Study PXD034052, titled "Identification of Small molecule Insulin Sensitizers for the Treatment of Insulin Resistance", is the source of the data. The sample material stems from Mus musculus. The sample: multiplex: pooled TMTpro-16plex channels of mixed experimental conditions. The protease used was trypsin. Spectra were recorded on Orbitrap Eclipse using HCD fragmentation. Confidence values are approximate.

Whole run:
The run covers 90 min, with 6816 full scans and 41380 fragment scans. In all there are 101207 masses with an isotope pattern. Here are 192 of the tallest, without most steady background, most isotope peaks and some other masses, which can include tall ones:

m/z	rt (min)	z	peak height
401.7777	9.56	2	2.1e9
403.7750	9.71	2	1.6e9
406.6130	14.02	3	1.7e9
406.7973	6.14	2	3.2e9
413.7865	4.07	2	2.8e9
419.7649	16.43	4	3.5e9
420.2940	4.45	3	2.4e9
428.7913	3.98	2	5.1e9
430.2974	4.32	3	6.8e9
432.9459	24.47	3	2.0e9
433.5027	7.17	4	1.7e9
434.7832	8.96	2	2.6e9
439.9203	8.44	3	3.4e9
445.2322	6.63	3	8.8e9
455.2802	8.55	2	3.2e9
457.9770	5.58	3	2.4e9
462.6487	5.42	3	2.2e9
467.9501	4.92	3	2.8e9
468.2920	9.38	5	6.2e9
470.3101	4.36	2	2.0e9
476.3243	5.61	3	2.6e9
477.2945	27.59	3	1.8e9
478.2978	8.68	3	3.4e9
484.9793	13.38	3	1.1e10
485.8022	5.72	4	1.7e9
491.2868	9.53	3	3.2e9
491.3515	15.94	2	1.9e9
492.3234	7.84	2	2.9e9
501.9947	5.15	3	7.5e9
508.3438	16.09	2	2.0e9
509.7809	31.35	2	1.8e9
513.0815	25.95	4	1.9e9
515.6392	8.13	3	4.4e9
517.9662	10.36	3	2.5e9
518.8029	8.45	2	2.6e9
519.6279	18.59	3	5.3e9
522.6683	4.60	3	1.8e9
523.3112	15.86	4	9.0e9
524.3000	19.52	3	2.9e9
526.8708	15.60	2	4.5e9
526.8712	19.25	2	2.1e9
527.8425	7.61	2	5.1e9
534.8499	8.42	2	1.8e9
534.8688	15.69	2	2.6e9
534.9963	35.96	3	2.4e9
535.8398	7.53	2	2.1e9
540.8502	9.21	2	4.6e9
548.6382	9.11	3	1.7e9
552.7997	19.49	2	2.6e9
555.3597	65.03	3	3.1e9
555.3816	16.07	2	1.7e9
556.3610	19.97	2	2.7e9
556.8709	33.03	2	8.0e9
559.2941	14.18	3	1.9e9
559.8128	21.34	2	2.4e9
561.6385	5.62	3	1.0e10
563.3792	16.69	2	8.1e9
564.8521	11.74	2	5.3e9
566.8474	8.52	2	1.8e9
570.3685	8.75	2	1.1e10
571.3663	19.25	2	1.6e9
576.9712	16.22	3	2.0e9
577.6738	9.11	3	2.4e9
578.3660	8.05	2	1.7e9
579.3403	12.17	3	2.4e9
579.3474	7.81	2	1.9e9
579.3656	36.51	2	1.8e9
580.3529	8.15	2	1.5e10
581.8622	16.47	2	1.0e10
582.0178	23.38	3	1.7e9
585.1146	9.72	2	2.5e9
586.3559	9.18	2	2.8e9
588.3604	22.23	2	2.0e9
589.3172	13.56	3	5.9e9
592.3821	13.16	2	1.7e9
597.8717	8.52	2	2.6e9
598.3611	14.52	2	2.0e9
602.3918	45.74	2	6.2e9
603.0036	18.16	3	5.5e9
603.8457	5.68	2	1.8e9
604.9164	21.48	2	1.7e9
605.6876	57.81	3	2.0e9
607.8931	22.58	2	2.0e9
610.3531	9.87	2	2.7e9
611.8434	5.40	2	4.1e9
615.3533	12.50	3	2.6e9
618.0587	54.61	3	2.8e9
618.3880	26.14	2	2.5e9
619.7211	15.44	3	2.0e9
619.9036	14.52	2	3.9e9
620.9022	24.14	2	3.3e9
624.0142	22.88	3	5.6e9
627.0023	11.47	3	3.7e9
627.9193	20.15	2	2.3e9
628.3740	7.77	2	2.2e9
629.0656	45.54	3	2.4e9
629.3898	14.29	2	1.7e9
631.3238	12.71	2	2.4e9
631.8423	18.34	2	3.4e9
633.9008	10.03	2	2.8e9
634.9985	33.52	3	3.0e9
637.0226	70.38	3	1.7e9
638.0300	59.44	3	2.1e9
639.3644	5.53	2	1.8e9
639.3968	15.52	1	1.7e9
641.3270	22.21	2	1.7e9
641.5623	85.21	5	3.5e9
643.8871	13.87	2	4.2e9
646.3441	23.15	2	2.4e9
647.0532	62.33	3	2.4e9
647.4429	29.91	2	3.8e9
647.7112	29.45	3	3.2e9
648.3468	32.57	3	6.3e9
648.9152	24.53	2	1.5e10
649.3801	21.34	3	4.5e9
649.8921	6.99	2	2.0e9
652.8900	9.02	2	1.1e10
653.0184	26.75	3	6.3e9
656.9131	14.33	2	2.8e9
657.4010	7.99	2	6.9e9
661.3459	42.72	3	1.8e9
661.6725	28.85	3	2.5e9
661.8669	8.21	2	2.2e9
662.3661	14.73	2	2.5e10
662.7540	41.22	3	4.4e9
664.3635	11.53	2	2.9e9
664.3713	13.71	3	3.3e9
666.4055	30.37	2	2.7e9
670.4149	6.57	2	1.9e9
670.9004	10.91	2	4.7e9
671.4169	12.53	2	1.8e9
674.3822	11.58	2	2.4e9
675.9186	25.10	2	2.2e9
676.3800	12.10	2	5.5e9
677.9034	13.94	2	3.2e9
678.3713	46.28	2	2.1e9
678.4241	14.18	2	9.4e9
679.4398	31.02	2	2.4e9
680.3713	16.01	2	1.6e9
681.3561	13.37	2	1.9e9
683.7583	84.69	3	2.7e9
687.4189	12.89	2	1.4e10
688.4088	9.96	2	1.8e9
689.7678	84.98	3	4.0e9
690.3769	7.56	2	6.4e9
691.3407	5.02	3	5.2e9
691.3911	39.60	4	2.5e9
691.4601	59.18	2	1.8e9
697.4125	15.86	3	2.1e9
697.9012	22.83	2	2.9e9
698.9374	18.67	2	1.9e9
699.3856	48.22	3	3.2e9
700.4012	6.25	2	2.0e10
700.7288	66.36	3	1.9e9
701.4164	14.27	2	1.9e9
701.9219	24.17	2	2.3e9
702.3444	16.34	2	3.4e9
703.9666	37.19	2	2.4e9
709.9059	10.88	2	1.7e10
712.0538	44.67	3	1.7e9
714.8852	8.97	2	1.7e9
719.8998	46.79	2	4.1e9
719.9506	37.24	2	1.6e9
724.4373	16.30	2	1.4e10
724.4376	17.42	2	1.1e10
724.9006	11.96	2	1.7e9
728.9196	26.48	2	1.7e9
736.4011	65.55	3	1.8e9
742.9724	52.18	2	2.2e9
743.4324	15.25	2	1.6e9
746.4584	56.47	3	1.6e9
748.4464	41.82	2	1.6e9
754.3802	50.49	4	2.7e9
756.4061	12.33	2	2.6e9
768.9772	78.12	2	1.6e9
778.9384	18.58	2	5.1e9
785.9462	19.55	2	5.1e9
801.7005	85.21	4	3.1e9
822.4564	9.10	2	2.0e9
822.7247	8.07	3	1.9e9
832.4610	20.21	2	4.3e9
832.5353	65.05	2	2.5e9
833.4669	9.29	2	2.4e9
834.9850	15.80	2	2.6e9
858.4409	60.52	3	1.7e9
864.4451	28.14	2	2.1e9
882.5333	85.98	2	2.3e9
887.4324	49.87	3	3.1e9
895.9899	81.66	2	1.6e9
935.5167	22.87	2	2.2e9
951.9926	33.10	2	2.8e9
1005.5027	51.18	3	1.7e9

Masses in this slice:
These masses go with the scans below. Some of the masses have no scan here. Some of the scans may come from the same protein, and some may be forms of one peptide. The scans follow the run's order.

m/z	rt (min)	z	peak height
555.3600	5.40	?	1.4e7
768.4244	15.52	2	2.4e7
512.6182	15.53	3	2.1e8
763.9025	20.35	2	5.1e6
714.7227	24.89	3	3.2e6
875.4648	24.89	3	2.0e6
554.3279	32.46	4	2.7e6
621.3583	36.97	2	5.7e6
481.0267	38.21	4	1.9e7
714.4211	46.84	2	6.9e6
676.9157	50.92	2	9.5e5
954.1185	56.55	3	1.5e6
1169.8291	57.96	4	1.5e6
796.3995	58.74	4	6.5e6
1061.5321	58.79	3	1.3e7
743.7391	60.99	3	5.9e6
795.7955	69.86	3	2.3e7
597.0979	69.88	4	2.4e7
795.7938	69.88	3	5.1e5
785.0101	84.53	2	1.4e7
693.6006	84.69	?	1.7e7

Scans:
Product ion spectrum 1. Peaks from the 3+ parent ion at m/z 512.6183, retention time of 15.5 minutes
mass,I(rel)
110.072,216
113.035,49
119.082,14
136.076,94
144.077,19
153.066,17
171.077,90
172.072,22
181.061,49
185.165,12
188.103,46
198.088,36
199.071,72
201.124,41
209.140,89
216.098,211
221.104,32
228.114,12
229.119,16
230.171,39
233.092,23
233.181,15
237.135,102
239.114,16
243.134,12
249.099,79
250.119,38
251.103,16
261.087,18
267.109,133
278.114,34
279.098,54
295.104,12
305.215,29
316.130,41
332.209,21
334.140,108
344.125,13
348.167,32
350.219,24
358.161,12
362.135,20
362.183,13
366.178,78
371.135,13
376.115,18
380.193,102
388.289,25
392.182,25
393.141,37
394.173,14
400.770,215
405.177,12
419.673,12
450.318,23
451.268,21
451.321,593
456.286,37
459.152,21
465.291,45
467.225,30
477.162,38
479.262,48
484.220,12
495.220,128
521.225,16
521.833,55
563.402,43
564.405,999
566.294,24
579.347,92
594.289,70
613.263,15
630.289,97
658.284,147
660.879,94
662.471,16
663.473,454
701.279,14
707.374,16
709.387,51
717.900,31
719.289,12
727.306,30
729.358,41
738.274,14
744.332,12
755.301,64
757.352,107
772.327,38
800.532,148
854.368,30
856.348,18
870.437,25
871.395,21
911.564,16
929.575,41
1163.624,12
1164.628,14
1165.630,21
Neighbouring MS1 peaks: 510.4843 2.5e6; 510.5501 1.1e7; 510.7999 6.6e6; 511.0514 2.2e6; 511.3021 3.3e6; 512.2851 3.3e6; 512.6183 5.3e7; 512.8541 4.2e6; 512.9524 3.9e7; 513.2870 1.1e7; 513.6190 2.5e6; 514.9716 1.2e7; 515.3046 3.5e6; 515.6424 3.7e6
Proposed peptide: TNYDIEHVIK(+304.21) (0.99)
From: Annexin A6 (Anxa6, P14824)
Labelled peaks:
* 451.321 = y1
* 564.405 = y2
* 663.473 = y3
* 800.532 = y4
* 400.770 = y4++
* 929.575 = y5
* 465.291 = y5++
* 521.833 = y6++
* 579.347 = y7++
* 660.879 = y8++
* 717.900 = y9++
* 216.098 = b2
* 911.564 = y5-H2O
* 456.286 = y5-H2O++
* 709.387 = y9-NH3++
* 198.088 = b2-H2O
* 199.071 = b2-NH3
* 362.135 = b3-NH3
* 477.162 = b4-NH3
* 719.289 = b6-NH3
* 856.348 = b7-NH3
* 188.103 = a2
* 201.124 = int. DI-CO
* 209.140 = int. HV-CO
* 229.119 = int. DI
* 237.135 = int. HV
* 239.114 = int. EH-CO
* 243.134 = int. IE
* 249.099 = int. EH-H2O
* 250.119 = int. NY-CO
* 251.103 = int. YD-CO
* 267.109 = int. EH
* 278.114 = int. NY
* 279.098 = int. YD
* 348.167 = int. EHV-H2O
* 350.219 = int. HVI
* 358.161 = int. DIE
* 362.183 = int. IEH-H2O
* 366.178 = int. EHV
* 380.193 = int. IEH
* 392.182 = int. YDI
* 393.141 = int. NYD
* 479.262 = int. IEHV
* 495.220 = int. DIEH
* 521.225 = int. YDIE
* 110.072 = H immonium
* 136.076 = Y immonium
* 305.215 = cleaved tag

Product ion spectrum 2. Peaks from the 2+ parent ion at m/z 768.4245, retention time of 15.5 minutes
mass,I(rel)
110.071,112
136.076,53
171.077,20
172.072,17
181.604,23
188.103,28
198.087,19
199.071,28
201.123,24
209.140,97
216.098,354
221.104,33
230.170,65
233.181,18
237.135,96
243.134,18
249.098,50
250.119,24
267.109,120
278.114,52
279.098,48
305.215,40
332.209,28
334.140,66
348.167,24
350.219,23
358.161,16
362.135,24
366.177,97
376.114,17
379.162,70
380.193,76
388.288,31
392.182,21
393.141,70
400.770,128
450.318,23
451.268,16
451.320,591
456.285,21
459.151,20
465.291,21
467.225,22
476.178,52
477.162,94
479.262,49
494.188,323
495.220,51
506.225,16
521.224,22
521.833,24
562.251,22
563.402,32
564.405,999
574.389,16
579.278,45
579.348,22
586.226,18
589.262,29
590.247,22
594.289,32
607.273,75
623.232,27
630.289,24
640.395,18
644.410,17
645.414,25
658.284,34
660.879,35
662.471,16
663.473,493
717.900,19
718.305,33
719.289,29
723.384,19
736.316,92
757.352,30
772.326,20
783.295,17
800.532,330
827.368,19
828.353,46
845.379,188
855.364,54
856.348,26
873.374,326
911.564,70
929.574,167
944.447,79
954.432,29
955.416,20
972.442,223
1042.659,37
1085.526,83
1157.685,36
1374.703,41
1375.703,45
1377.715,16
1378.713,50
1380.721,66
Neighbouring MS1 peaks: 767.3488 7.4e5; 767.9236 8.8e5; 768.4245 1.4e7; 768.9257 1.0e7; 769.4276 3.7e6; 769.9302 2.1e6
Same neutral mass as scan 1, at another charge and at about the same time. The peaks in common include that scan's y3, y4, y5, y5++, y6++, y7++, y8++ and y9++.
Proposed peptide: TNYDIEHVIK(+304.21) (0.99)
From: Annexin A6 (Anxa6, P14824)
Labelled peaks:
* 451.320 = y1
* 564.405 = y2
* 663.473 = y3
* 800.532 = y4
* 929.574 = y5
* 465.291 = y5++
* 1042.659 = y6
* 521.833 = y6++
* 1157.685 = y7
* 579.348 = y7++
* 660.879 = y8++
* 717.900 = y9++
* 216.098 = b2
* 379.162 = b3
* 494.188 = b4
* 607.273 = b5
* 736.316 = b6
* 873.374 = b7
* 972.442 = b8
* 1085.526 = b9
* 911.564 = y5-H2O
* 456.285 = y5-H2O++
* 198.087 = b2-H2O
* 199.071 = b2-NH3
* 362.135 = b3-NH3
* 476.178 = b4-H2O
* 477.162 = b4-NH3
* 589.262 = b5-H2O
* 590.247 = b5-NH3
* 718.305 = b6-H2O
* 719.289 = b6-NH3
* 855.364 = b7-H2O
* 856.348 = b7-NH3
* 954.432 = b8-H2O
* 955.416 = b8-NH3
* 188.103 = a2
* 579.278 = a5
* 845.379 = a7
* 944.447 = a8
* 209.140 = int. HV-CO
* 237.135 = int. HV
* 243.134 = int. IE
* 249.098 = int. EH-H2O
* 250.119 = int. NY-CO
* 267.109 = int. EH
* 278.114 = int. NY
* 279.098 = int. YD
* 348.167 = int. EHV-H2O
* 350.219 = int. HVI
* 358.161 = int. DIE
* 366.177 = int. EHV
* 380.193 = int. IEH
* 392.182 = int. YDI
* 393.141 = int. NYD
* 479.262 = int. IEHV
* 495.220 = int. DIEH
* 506.225 = int. NYDI
* 521.224 = int. YDIE
* 110.071 = H immonium
* 136.076 = Y immonium
* 305.215 = cleaved tag

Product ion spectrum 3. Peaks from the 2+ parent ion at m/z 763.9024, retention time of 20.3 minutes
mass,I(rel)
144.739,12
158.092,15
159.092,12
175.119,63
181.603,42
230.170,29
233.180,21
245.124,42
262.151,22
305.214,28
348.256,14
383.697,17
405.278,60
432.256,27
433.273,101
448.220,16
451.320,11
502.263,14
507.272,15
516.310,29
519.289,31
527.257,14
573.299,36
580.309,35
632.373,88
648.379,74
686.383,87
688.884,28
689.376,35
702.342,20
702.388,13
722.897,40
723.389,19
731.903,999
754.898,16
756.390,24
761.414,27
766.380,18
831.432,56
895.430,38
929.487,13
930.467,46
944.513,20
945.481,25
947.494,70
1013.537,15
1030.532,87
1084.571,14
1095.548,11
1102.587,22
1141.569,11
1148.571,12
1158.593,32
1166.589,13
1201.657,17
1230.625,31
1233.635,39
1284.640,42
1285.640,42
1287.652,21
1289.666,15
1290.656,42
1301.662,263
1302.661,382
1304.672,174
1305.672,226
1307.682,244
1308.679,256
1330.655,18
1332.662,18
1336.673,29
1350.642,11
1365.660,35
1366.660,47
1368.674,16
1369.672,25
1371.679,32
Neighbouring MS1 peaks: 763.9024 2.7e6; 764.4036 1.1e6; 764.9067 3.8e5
Proposed peptide: (+304.21)-QM(+15.99)WELSAVSR (0.99)
From: Annexin A6 (Anxa6, P14824)
Labelled peaks:
* 175.119 = y1
* 262.151 = y2
* 432.256 = y4
* 519.289 = y5
* 632.373 = y6
* 761.414 = y7
* 947.494 = y8
* 433.273 = b1
* 580.309 = b2
* 895.430 = b4
* 1095.548 = b6
* 1166.589 = b7
* 158.092 = y1-NH3
* 245.124 = y2-NH3
* 502.263 = y5-NH3
* 929.487 = y8-H2O
* 930.467 = y8-NH3
* 1030.532 = y9-CH4SO
* 516.310 = b2-CH4SO
* 702.388 = b3-CH4SO
* 831.432 = b4-CH4SO
* 944.513 = b5-CH4SO
* 1102.587 = b7-CH4SO
* 1148.571 = b7-H2O
* 1201.657 = b8-CH4SO
* 405.278 = a1
* 731.903 = prec-CH4SO++
* 754.898 = prec-H2O++
* 159.092 = W immonium
* 305.214 = cleaved tag

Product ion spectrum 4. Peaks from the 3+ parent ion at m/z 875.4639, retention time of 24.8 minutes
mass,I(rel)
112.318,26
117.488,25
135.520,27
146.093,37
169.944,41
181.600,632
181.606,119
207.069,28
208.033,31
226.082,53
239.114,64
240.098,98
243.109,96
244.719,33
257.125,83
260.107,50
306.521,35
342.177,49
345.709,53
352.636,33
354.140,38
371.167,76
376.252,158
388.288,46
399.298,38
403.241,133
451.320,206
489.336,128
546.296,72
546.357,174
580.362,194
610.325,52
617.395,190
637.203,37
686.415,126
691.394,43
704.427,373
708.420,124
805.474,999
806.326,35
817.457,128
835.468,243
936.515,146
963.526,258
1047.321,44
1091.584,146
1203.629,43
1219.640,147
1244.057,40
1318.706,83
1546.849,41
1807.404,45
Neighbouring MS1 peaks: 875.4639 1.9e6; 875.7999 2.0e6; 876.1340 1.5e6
Proposed peptide: (+304.21)-ALGASMQQQVNQQMPQEK(+304.21) (0.99)
From: ATP-dependent clpX-like chaperone, mitochondrial (Clpx, Q9JHS4)
Labelled peaks:
* 451.320 = y1
* 580.362 = y2
* 708.420 = y3
* 805.474 = y4
* 403.241 = y4++
* 936.515 = y5
* 376.252 = b1
* 489.336 = b2
* 546.357 = b3
* 617.395 = b4
* 704.427 = b5
* 835.468 = b6
* 963.526 = b7
* 1091.584 = b8
* 1219.640 = b9
* 1318.706 = b10
* 691.394 = y3-NH3
* 345.709 = y3-H2O++
* 686.415 = b5-H2O
* 817.457 = b6-H2O
* 243.109 = int. NQ
* 257.125 = int. QQ
* 260.107 = int. MQ
* 342.177 = int. QVN
* 371.167 = int. NQQ

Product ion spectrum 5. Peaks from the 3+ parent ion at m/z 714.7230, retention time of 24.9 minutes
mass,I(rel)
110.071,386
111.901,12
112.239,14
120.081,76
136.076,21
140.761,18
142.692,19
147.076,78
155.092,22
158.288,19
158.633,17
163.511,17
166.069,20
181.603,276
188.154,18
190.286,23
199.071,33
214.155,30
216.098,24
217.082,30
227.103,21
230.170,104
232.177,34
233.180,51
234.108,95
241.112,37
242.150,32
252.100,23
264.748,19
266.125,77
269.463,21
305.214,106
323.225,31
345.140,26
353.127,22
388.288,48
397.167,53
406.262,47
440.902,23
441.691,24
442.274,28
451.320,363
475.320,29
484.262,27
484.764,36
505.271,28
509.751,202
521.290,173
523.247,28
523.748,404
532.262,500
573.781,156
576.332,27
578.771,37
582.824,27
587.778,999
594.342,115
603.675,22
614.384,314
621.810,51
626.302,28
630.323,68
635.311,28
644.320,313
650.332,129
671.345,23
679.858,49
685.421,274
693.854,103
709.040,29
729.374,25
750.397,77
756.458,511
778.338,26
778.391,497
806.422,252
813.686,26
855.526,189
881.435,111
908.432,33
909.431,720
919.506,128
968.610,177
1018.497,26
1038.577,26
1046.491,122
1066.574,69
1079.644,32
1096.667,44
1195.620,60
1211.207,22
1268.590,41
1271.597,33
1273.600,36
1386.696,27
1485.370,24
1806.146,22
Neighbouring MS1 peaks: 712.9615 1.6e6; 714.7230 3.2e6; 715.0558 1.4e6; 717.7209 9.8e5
Proposed peptide: (+304.21)-TN(+0.98)EQMHQLVAAYK(+304.21) (0.99)
From: Annexin A6 (Anxa6, P14824)
Labelled peaks:
* 451.320 = y1
* 614.384 = y2
* 685.421 = y3
* 756.458 = y4
* 855.526 = y5
* 968.610 = y6
* 1096.667 = y7
* 406.262 = b1
* 521.290 = b2
* 650.332 = b3
* 778.391 = b4
* 909.431 = b5
* 1046.491 = b6
* 523.748 = b6++
* 587.778 = b7++
* 644.320 = b8++
* 1386.696 = b9
* 693.854 = b9++
* 729.374 = b10++
* 1079.644 = y7-NH3
* 578.771 = b7-H2O++
* 635.311 = b8-H2O++
* 750.397 = a4
* 881.435 = a5
* 1018.497 = a6
* 709.040 = prec-NH3+++
* 214.155 = int. QL-CO
* 242.150 = int. QL
* 266.125 = int. HQ
* 397.167 = int. QMH
* 110.071 = H immonium
* 136.076 = Y immonium
* 305.214 = cleaved tag

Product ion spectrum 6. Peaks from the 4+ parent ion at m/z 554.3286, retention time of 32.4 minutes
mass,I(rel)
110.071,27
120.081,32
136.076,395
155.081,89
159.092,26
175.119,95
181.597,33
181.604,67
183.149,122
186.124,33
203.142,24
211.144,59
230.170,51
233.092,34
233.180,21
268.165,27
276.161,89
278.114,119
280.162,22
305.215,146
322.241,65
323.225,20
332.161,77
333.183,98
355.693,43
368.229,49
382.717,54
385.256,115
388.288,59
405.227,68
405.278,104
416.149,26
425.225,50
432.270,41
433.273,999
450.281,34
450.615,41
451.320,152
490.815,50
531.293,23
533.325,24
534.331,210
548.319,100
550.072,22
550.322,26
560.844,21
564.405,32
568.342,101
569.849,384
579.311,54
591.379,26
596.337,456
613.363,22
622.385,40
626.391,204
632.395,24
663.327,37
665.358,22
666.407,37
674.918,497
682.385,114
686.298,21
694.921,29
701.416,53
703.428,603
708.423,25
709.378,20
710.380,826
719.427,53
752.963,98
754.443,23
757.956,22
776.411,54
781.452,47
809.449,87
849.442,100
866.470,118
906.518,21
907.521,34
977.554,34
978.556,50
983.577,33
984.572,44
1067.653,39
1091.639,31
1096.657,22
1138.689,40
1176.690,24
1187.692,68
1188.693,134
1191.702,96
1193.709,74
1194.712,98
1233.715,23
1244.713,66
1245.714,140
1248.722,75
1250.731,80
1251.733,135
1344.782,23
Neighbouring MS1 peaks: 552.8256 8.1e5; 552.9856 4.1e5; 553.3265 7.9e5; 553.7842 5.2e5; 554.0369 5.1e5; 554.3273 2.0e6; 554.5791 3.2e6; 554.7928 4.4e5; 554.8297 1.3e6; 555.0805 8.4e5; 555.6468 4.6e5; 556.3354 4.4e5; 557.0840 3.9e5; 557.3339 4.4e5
Proposed peptide: (+304.21)-QYNVGPLASK(+304.21)YPLR (0.99)
From: Fibronectin (Fn1, P11276)
Labelled peaks:
* 175.119 = y1
* 385.256 = y3
* 548.319 = y4
* 490.815 = y5++
* 1067.653 = y6
* 534.331 = y6++
* 1138.689 = y7
* 569.849 = y7++
* 626.391 = y8++
* 674.918 = y9++
* 450.281 = y9+++
* 703.428 = y10++
* 752.963 = y11++
* 433.273 = b1
* 596.337 = b2
* 710.380 = b3
* 809.449 = b4
* 866.470 = b5
* 368.229 = y3-NH3
* 531.293 = y4-NH3
* 560.844 = y7-H2O++
* 666.407 = y9-NH3++
* 694.921 = y10-NH3++
* 579.311 = b2-NH3
* 849.442 = b5-NH3
* 906.518 = b11-H2O++
* 405.278 = a1
* 568.342 = a2
* 682.385 = a3
* 781.452 = a4
* 550.072 = prec-NH3++++
* 155.081 = int. GP
* 183.149 = int. PL-CO
* 211.144 = int. PL
* 268.165 = int. GPL
* 278.114 = int. YN
* 591.379 = int. ASK(+304.21)
* 754.443 = int. ASK(+304.21)Y
* 136.076 = Y immonium
* 305.215 = cleaved tag
* 450.615 = y9+++ isotope
* 550.322 = prec-NH3++++ isotope

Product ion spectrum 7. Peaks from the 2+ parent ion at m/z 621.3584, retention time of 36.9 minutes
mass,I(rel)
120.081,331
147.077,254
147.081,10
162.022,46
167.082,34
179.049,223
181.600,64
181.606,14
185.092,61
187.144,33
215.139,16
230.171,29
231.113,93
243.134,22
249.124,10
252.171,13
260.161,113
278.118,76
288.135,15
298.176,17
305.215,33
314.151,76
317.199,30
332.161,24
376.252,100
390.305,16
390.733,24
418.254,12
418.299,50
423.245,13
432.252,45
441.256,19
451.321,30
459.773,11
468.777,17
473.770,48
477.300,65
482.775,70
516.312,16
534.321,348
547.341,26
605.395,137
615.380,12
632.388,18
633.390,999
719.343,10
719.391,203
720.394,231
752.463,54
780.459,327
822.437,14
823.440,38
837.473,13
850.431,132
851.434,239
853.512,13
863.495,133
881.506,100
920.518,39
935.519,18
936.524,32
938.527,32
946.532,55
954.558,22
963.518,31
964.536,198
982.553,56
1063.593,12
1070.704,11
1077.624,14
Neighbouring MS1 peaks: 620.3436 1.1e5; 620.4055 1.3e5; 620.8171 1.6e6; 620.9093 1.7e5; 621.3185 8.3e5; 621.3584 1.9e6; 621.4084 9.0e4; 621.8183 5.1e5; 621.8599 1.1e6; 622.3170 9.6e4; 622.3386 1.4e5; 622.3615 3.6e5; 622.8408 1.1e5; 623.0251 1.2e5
Proposed peptide: (+304.21)-ATGVFTTLQ (0.99)
From: Fibronectin (Fn1, P11276)
Labelled peaks:
* 147.077 = y1
* 260.161 = y2
* 376.252 = b1
* 477.300 = b2
* 534.321 = b3
* 633.390 = b4
* 780.459 = b5
* 881.506 = b6
* 982.553 = b7
* 243.134 = y2-NH3
* 516.312 = b3-H2O
* 615.380 = b4-H2O
* 863.495 = b6-H2O
* 964.536 = b7-H2O
* 1077.624 = b8-H2O
* 605.395 = a4
* 752.463 = a5
* 853.512 = a6
* 954.558 = a7
* 187.144 = int. TL-CO
* 215.139 = int. TL
* 231.113 = int. FT-H2O
* 249.124 = int. FT
* 120.081 = F immonium
* 305.215 = cleaved tag

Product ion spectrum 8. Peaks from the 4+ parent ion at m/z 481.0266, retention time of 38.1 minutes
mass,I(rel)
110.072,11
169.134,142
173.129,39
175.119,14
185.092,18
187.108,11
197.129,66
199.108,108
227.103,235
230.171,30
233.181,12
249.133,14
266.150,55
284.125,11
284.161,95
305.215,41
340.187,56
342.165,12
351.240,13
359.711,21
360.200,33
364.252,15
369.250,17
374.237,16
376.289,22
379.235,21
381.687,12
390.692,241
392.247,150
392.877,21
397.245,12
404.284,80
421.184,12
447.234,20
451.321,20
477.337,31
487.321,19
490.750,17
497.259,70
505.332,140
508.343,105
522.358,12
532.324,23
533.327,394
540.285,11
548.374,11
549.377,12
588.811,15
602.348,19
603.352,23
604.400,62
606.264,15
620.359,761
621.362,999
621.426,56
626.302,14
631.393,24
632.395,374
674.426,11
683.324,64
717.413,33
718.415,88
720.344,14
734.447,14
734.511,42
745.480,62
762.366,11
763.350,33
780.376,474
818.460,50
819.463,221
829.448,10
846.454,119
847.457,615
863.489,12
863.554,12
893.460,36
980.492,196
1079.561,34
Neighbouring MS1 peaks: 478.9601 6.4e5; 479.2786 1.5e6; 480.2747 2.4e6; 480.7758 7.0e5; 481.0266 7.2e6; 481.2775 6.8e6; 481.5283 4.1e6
Proposed peptide: (+304.21)-VEVLPVSLPGEHGQR (0.99)
From: Fibronectin (Fn1, P11276)
Labelled peaks:
* 175.119 = y1
* 360.200 = y3
* 497.259 = y4
* 249.133 = y4++
* 626.302 = y5
* 683.324 = y6
* 342.165 = y6++
* 780.376 = y7
* 390.692 = y7++
* 893.460 = y8
* 447.234 = y8++
* 980.492 = y9
* 490.750 = y9++
* 1079.561 = y10
* 540.285 = y10++
* 588.811 = y11++
* 392.877 = y11+++
* 404.284 = b1
* 533.327 = b2
* 632.395 = b3
* 745.480 = b4
* 762.366 = y7-H2O
* 763.350 = y7-NH3
* 381.687 = y7-H2O++
* 376.289 = a1
* 505.332 = a2
* 604.400 = a3
* 266.150 = int. PVS-H2O
* 284.125 = int. PGE
* 284.161 = int. PVS
* 397.245 = int. LPVS
* 421.184 = int. PGEH
* 606.264 = int. PGEHGQ
* 110.072 = H immonium
* 305.215 = cleaved tag

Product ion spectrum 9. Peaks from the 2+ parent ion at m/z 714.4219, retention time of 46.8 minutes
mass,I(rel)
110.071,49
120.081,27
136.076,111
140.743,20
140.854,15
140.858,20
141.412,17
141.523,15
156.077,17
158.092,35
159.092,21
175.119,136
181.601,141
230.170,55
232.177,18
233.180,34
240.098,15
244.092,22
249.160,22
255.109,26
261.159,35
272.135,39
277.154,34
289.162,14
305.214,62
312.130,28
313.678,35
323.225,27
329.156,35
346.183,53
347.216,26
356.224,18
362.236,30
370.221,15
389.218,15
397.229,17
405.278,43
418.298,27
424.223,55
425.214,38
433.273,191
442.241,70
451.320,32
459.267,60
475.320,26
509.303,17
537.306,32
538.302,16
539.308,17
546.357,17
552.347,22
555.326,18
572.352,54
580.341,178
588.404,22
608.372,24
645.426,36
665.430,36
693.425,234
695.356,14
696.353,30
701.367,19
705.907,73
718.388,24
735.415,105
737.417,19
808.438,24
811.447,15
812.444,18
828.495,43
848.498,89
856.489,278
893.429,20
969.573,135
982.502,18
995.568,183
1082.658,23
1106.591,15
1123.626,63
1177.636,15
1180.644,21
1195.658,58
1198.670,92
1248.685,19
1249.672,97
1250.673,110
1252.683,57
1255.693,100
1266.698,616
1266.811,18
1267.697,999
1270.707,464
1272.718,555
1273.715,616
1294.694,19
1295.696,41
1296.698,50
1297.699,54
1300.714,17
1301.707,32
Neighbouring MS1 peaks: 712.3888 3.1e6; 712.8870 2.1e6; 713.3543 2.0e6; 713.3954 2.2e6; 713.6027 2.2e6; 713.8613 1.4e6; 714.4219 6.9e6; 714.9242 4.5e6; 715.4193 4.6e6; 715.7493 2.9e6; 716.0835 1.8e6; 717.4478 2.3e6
Proposed peptide: (+304.21)-QFIYILGNR (0.99)
From: Annexin A6 (Anxa6, P14824)
Labelled peaks:
* 175.119 = y1
* 289.162 = y2
* 346.183 = y3
* 459.267 = y4
* 572.352 = y5
* 735.415 = y6
* 848.498 = y7
* 995.568 = y8
* 433.273 = b1
* 580.341 = b2
* 693.425 = b3
* 856.489 = b4
* 969.573 = b5
* 1082.658 = b6
* 158.092 = y1-NH3
* 272.135 = y2-NH3
* 329.156 = y3-NH3
* 442.241 = y4-NH3
* 555.326 = y5-NH3
* 718.388 = y6-NH3
* 405.278 = a1
* 552.347 = a2
* 665.430 = a3
* 828.495 = a4
* 705.907 = prec-NH3++
* 424.223 = int. FIY
* 537.306 = int. FIYI
* 120.081 = F immonium
* 136.076 = Y immonium
* 305.214 = cleaved tag

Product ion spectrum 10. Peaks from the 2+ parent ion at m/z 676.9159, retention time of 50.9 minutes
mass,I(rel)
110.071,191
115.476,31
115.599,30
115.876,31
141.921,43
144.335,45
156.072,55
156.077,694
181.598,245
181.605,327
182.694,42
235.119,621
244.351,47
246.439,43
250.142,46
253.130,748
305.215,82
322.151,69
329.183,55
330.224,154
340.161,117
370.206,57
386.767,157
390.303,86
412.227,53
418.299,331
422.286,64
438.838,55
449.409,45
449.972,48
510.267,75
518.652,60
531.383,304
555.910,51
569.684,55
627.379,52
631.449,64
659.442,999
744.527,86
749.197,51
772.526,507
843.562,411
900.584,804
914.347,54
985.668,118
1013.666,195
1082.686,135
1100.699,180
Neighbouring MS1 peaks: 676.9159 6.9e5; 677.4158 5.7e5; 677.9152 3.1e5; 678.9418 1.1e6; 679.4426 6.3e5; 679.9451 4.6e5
Proposed peptide: (+304.21)-LLQIAGISPH (0.99)
From: ATP-dependent clpX-like chaperone, mitochondrial (Clpx, Q9JHS4)
Labelled peaks:
* 156.077 = y1
* 253.130 = y2
* 340.161 = y3
* 510.267 = y5
* 418.299 = b1
* 531.383 = b2
* 659.442 = b3
* 772.526 = b4
* 843.562 = b5
* 900.584 = b6
* 1013.666 = b7
* 1100.699 = b8
* 235.119 = y2-H2O
* 322.151 = y3-H2O
* 1082.686 = b8-H2O
* 390.303 = a1
* 631.449 = a3
* 744.527 = a4
* 985.668 = a7
* 329.183 = int. AGIS
* 370.206 = int. QIAG
* 110.071 = H immonium
* 305.215 = cleaved tag

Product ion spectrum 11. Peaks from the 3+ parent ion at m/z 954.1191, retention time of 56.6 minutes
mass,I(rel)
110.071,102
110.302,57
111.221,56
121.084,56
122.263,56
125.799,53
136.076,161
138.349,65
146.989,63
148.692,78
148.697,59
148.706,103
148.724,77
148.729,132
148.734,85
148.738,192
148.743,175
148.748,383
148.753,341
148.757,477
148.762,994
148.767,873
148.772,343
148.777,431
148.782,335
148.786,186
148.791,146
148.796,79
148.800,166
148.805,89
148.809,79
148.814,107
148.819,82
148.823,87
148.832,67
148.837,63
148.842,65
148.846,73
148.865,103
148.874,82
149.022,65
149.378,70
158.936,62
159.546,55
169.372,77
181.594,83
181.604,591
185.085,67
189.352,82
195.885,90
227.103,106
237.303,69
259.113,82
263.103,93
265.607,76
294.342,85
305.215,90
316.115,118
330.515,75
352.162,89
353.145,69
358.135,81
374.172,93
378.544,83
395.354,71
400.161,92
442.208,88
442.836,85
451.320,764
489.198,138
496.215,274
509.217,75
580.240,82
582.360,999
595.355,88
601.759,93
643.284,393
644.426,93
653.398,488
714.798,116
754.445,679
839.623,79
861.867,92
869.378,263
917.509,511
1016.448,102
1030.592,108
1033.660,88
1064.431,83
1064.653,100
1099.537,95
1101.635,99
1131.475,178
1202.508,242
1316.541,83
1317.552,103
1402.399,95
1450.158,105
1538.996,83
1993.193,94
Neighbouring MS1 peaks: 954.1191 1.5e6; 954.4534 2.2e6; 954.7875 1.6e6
Proposed peptide: GSVHDFPEFDANQDAEALYTAMK(+304.21) (0.99)
From: Annexin A6 (Anxa6, P14824)
Labelled peaks:
* 451.320 = y1
* 582.360 = y2
* 653.398 = y3
* 754.445 = y4
* 917.509 = y5
* 1030.592 = y6
* 1101.635 = y7
* 496.215 = b5
* 643.284 = b6
* 869.378 = b8
* 1016.448 = b9
* 1131.475 = b10
* 1202.508 = b11
* 601.759 = b11++
* 316.115 = int. DAE
* 352.162 = int. VHD
* 358.135 = int. NQD
* 374.172 = int. FPE
* 400.161 = int. HDF
* 489.198 = int. DFPE
* 110.071 = H immonium
* 136.076 = Y immonium
* 305.215 = cleaved tag

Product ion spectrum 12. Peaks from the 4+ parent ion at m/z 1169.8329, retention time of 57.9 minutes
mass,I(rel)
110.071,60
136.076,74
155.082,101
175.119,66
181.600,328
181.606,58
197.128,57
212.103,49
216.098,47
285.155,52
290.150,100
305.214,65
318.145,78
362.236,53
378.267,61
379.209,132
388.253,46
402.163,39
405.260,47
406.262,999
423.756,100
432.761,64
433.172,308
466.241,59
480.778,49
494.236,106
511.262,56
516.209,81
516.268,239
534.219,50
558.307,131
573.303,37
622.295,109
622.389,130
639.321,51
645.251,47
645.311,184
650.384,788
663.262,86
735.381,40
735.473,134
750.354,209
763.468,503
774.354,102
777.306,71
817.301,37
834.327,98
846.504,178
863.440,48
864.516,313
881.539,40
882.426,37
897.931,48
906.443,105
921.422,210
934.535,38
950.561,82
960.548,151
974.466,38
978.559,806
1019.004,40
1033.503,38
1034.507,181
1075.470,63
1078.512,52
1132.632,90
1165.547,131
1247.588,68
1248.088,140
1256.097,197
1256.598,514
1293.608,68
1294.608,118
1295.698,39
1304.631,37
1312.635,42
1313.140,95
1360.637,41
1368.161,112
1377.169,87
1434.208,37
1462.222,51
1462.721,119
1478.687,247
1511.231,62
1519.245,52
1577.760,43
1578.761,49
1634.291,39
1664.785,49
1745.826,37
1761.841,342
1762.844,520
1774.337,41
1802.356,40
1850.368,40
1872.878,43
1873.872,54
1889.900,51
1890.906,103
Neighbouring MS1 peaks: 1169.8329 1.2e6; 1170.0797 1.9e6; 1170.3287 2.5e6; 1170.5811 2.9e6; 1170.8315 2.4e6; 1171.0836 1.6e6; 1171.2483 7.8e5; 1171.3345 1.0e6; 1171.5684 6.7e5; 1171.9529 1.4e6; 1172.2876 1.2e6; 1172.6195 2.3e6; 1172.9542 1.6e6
Proposed peptide: (+304.21)-TPFITNPGYDTENGIQLPGTTHQQPSVGQQMIFEEHGFR (0.99)
From: Fibronectin (Fn1, P11276)
Labelled peaks:
* 175.119 = y1
* 379.209 = y3
* 516.268 = y4
* 645.311 = y5
* 774.354 = y6
* 921.422 = y7
* 1034.507 = y8
* 1165.547 = y9
* 1293.608 = y10
* 1478.687 = y12
* 1577.760 = y13
* 1664.785 = y14
* 1761.841 = y15
* 1889.900 = y16
* 1256.097 = y22++
* 1312.635 = y23++
* 406.262 = b1
* 650.384 = b3
* 763.468 = b4
* 864.516 = b5
* 978.559 = b6
* 1132.632 = b8
* 1295.698 = b9
* 1872.878 = y16-NH3
* 1247.588 = y22-NH3++
* 1368.161 = y24-NH3++
* 846.504 = b5-H2O
* 960.548 = b6-H2O
* 378.267 = a1
* 622.389 = a3
* 735.473 = a4
* 950.561 = a6
* 155.082 = int. PG
* 212.103 = int. NP
* 216.098 = int. TN
* 285.155 = int. NGI
* 318.145 = int. PGY
* 402.163 = int. TENG
* 433.172 = int. PGYD
* 494.236 = int. PGTTH
* 534.219 = int. PGYDT
* 573.303 = int. PFITN
* 622.295 = int. PGTTHQ
* 663.262 = int. PGYDTE
* 110.071 = H immonium
* 136.076 = Y immonium
* 305.214 = cleaved tag
* 1248.088 = y22-NH3++ isotope
* 1256.598 = y22++ isotope
* 1313.140 = y23++ isotope
* 1578.761 = y13 isotope
* 1762.844 = y15 isotope
* 1873.872 = y16-NH3 isotope
* 1890.906 = y16 isotope

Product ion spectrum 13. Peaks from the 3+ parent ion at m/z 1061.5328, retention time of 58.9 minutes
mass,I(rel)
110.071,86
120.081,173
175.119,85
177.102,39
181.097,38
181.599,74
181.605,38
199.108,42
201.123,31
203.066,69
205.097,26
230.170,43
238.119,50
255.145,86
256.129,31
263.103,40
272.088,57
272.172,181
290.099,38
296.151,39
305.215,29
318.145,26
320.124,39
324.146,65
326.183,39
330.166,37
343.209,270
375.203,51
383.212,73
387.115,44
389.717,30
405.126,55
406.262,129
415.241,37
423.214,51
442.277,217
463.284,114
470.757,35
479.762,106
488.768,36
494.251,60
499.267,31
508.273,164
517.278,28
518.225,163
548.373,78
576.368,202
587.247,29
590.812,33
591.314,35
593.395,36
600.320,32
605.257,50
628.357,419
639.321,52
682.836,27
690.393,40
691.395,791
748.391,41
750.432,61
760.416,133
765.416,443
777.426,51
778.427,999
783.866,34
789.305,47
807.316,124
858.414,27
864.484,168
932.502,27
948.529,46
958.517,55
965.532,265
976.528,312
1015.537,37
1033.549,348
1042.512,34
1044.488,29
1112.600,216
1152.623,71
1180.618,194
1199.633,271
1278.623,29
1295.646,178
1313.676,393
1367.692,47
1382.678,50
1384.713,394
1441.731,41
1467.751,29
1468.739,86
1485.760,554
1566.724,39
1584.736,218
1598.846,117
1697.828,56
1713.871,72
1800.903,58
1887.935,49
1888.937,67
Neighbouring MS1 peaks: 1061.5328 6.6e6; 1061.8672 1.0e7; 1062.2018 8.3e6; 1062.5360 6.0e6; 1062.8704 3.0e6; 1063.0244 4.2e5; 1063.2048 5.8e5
Proposed peptide: (+304.21)-TGLDSPTGFDSSDITANSFTVHWVAPR (0.99)
From: Fibronectin (Fn1, P11276)
Labelled peaks:
* 175.119 = y1
* 272.172 = y2
* 343.209 = y3
* 442.277 = y4
* 628.357 = y5
* 765.416 = y6
* 383.212 = y6++
* 864.484 = y7
* 965.532 = y8
* 1112.600 = y9
* 1199.633 = y10
* 600.320 = y10++
* 1313.676 = y11
* 1384.713 = y12
* 1485.760 = y13
* 1598.846 = y14
* 1713.871 = y15
* 1800.903 = y16
* 1887.935 = y17
* 406.262 = b1
* 463.284 = b2
* 576.368 = b3
* 691.395 = b4
* 778.427 = b5
* 976.528 = b7
* 1033.549 = b8
* 1180.618 = b9
* 1295.646 = b10
* 1382.678 = b11
* 1584.736 = b13
* 1697.828 = b14
* 255.145 = y2-NH3
* 326.183 = y3-NH3
* 748.391 = y6-NH3
* 591.314 = y10-H2O++
* 1367.692 = y12-NH3
* 1467.751 = y13-H2O
* 1468.739 = y13-NH3
* 760.416 = b5-H2O
* 958.517 = b7-H2O
* 1015.537 = b8-H2O
* 1566.724 = b13-H2O
* 548.373 = a3
* 750.432 = a5
* 948.529 = a7
* 1152.623 = a9
* 177.102 = int. GF-CO
* 181.097 = int. PT-H2O
* 199.108 = int. PT
* 201.123 = int. TV
* 203.066 = int. DS
* 205.097 = int. GF
* 238.119 = int. PTG-H2O
* 256.129 = int. PTG
* 263.103 = int. FD
* 272.088 = int. DSS-H2O
* 290.099 = int. DSS
* 296.151 = int. HW-CO
* 320.124 = int. GFD
* 324.146 = int. HW
* 330.166 = int. DIT
* 405.126 = int. DSSD
* 423.214 = int. VHW
* 494.251 = int. HWVA
* 518.225 = int. PTGFD
* 605.257 = int. PTGFDS
* 110.071 = H immonium
* 120.081 = F immonium
* 305.215 = cleaved tag
* 1888.937 = y17 isotope

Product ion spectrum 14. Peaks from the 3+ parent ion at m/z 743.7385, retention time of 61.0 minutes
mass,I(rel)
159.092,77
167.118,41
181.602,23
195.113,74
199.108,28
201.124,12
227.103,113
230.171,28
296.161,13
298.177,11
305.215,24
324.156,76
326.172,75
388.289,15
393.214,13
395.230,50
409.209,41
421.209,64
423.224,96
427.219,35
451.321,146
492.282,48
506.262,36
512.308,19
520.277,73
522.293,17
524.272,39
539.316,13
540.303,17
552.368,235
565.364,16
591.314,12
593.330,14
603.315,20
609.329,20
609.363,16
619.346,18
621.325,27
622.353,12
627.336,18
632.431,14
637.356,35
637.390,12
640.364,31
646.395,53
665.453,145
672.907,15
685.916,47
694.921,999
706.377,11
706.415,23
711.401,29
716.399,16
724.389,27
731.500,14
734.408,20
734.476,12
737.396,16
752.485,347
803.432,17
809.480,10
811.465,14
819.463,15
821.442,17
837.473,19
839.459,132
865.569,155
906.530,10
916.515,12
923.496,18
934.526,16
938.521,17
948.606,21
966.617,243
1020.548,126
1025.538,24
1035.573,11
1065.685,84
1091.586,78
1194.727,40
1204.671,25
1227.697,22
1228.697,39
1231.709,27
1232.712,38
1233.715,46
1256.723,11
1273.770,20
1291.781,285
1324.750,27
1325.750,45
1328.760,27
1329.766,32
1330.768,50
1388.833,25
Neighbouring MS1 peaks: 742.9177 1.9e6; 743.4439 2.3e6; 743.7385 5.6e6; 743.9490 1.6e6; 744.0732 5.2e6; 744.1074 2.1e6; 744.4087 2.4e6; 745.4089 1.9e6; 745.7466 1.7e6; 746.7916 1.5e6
Proposed peptide: (+304.21)-SFTAQWIAPSVQLTGYR (0.90)
From: Fibronectin (Fn1, P11276)
Labelled peaks:
* 737.396 = y6
* 923.496 = y8
* 1020.548 = y9
* 1091.586 = y10
* 1204.671 = y11
* 539.316 = b2
* 640.364 = b3
* 711.401 = b4
* 839.459 = b5
* 1025.538 = b6
* 622.353 = b3-H2O
* 821.442 = b5-H2O
* 811.465 = a5
* 159.092 = W immonium
* 305.215 = cleaved tag

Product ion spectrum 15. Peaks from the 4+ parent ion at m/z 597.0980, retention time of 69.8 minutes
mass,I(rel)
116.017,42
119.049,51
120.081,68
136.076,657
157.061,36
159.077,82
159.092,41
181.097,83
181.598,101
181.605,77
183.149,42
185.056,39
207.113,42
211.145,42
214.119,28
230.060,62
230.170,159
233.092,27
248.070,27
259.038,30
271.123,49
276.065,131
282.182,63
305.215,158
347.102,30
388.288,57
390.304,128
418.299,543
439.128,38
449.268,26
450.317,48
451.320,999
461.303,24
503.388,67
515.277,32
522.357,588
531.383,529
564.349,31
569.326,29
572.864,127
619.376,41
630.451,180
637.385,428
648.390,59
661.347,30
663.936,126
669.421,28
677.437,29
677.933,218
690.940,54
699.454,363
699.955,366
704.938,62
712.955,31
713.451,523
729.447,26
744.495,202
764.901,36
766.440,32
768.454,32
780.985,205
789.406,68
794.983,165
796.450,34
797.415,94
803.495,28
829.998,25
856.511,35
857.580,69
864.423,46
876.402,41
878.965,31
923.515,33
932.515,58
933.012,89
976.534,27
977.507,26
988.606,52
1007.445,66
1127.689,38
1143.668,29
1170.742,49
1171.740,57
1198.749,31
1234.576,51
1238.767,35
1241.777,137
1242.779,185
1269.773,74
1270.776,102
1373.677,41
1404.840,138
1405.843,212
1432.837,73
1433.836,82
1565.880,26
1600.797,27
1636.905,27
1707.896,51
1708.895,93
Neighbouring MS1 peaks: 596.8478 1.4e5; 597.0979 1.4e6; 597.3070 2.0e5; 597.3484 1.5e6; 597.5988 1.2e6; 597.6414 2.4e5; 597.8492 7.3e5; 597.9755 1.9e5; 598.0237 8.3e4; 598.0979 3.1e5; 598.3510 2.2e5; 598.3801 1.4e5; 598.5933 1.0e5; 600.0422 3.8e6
Proposed peptide: (+304.21)-LIVNLMRPLAYC(+57.02)DAK(+304.21) (0.99)
From: Annexin A6 (Anxa6, P14824)
Labelled peaks:
* 451.320 = y1
* 522.357 = y2
* 637.385 = y3
* 797.415 = y4
* 764.901 = y10++
* 418.299 = b1
* 531.383 = b2
* 630.451 = b3
* 744.495 = b4
* 857.580 = b5
* 572.864 = b7++
* 1241.777 = b8
* 677.933 = b9++
* 713.451 = b10++
* 794.983 = b11++
* 932.515 = b13++
* 619.376 = y3-H2O
* 1127.689 = b7-NH3
* 564.349 = b7-NH3++
* 669.421 = b9-NH3++
* 704.938 = b10-NH3++
* 923.515 = b13-H2O++
* 390.304 = a1
* 503.388 = a2
* 183.149 = int. PL-CO
* 211.145 = int. PL
* 214.119 = int. VN
* 248.070 = int. C(+57.02)D-CO
* 276.065 = int. C(+57.02)D
* 282.182 = int. PLA
* 347.102 = int. C(+57.02)DA
* 439.128 = int. YC(+57.02)D
* 515.277 = int. NLMR
* 136.076 = Y immonium
* 305.215 = cleaved tag
* 933.012 = b13++ isotope
* 1242.779 = b8 isotope

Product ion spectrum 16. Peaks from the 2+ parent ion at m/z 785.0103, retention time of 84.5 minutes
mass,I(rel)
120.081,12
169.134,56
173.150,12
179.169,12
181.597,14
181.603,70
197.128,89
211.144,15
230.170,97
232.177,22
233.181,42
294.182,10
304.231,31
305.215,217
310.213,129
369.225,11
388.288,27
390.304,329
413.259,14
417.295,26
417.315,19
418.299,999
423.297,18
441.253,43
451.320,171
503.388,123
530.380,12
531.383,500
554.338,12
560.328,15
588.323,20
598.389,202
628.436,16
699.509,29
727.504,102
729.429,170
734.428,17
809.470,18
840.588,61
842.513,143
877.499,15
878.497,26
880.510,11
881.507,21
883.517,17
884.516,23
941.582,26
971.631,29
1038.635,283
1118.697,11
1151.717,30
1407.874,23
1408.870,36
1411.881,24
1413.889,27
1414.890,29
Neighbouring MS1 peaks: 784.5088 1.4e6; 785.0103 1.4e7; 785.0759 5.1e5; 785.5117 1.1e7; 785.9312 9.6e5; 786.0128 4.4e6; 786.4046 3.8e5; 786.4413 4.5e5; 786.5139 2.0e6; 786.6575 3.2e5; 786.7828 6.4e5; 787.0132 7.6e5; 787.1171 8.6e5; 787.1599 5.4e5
Proposed peptide: (+304.21)-LIPVLMFK(+304.21) (0.99)
From: Focadhesin (Focad, A2AKG8)
Labelled peaks:
* 451.320 = y1
* 598.389 = y2
* 729.429 = y3
* 842.513 = y4
* 941.582 = y5
* 1038.635 = y6
* 1151.717 = y7
* 418.299 = b1
* 531.383 = b2
* 628.436 = b3
* 727.504 = b4
* 840.588 = b5
* 971.631 = b6
* 1118.697 = b7
* 390.304 = a1
* 503.388 = a2
* 699.509 = a4
* 169.134 = int. PV-CO
* 197.128 = int. PV
* 211.144 = int. IP
* 310.213 = int. IPV
* 423.297 = int. IPVL
* 441.253 = int. PVLM
* 588.323 = int. PVLMF
* 120.081 = F immonium
* 305.215 = cleaved tag

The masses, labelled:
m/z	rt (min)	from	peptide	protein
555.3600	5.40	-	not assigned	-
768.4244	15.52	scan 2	TNYDIEHVIK(+304.21)	Anxa6
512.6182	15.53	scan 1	TNYDIEHVIK(+304.21)	Anxa6
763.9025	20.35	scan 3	(+304.21)-QM(+15.99)WELSAVSR	Anxa6
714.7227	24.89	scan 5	(+304.21)-TN(+0.98)EQMHQLVAAYK(+304.21)	Anxa6
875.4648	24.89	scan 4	(+304.21)-ALGASMQQQVNQQMPQEK(+304.21)	Clpx
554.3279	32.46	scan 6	(+304.21)-QYNVGPLASK(+304.21)YPLR	Fn1
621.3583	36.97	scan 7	(+304.21)-ATGVFTTLQ	Fn1
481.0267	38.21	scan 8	(+304.21)-VEVLPVSLPGEHGQR	Fn1
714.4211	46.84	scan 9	(+304.21)-QFIYILGNR	Anxa6
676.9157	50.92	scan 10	(+304.21)-LLQIAGISPH	Clpx
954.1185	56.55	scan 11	GSVHDFPEFDANQDAEALYTAMK(+304.21)	Anxa6
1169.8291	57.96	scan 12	(+304.21)-TPFITNPGYDTENGIQLPGTTHQQPSVGQQMIFEEHGFR	Fn1
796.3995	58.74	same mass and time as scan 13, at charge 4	(+304.21)-TGLDSPTGFDSSDITANSFTVHWVAPR	Fn1
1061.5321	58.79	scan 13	(+304.21)-TGLDSPTGFDSSDITANSFTVHWVAPR	Fn1
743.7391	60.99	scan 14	(+304.21)-SFTAQWIAPSVQLTGYR	Fn1
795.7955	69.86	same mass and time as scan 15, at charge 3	(+304.21)-LIVNLMRPLAYC(+57.02)DAK(+304.21)	Anxa6
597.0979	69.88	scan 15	(+304.21)-LIVNLMRPLAYC(+57.02)DAK(+304.21)	Anxa6
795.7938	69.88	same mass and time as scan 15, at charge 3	(+304.21)-LIVNLMRPLAYC(+57.02)DAK(+304.21)	Anxa6
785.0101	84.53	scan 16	(+304.21)-LIPVLMFK(+304.21)	Focad
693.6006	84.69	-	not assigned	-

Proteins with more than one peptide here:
- Scans 1, 2, 3, 5, 9, 11 and 15: 6 peptides of Annexin A6 (Anxa6, P14824). These scans cover residues 12-34, 85-99, 123-135, 198-206, 341-350 and 570-579 of its 673 residues.
- Scans 4 and 10: 2 peptides of ATP-dependent clpX-like chaperone, mitochondrial (Clpx, Q9JHS4). These scans cover residues 241-250 and 253-270 of its 634 residues.
- Scans 6, 7, 8, 12, 13 and 14: 6 peptides of Fibronectin (Fn1, P11276). These scans cover residues 938-952, 1040-1053, 1077-1085, 1446-1472, 1827-1843 and 2110-2148 of its 2477 residues.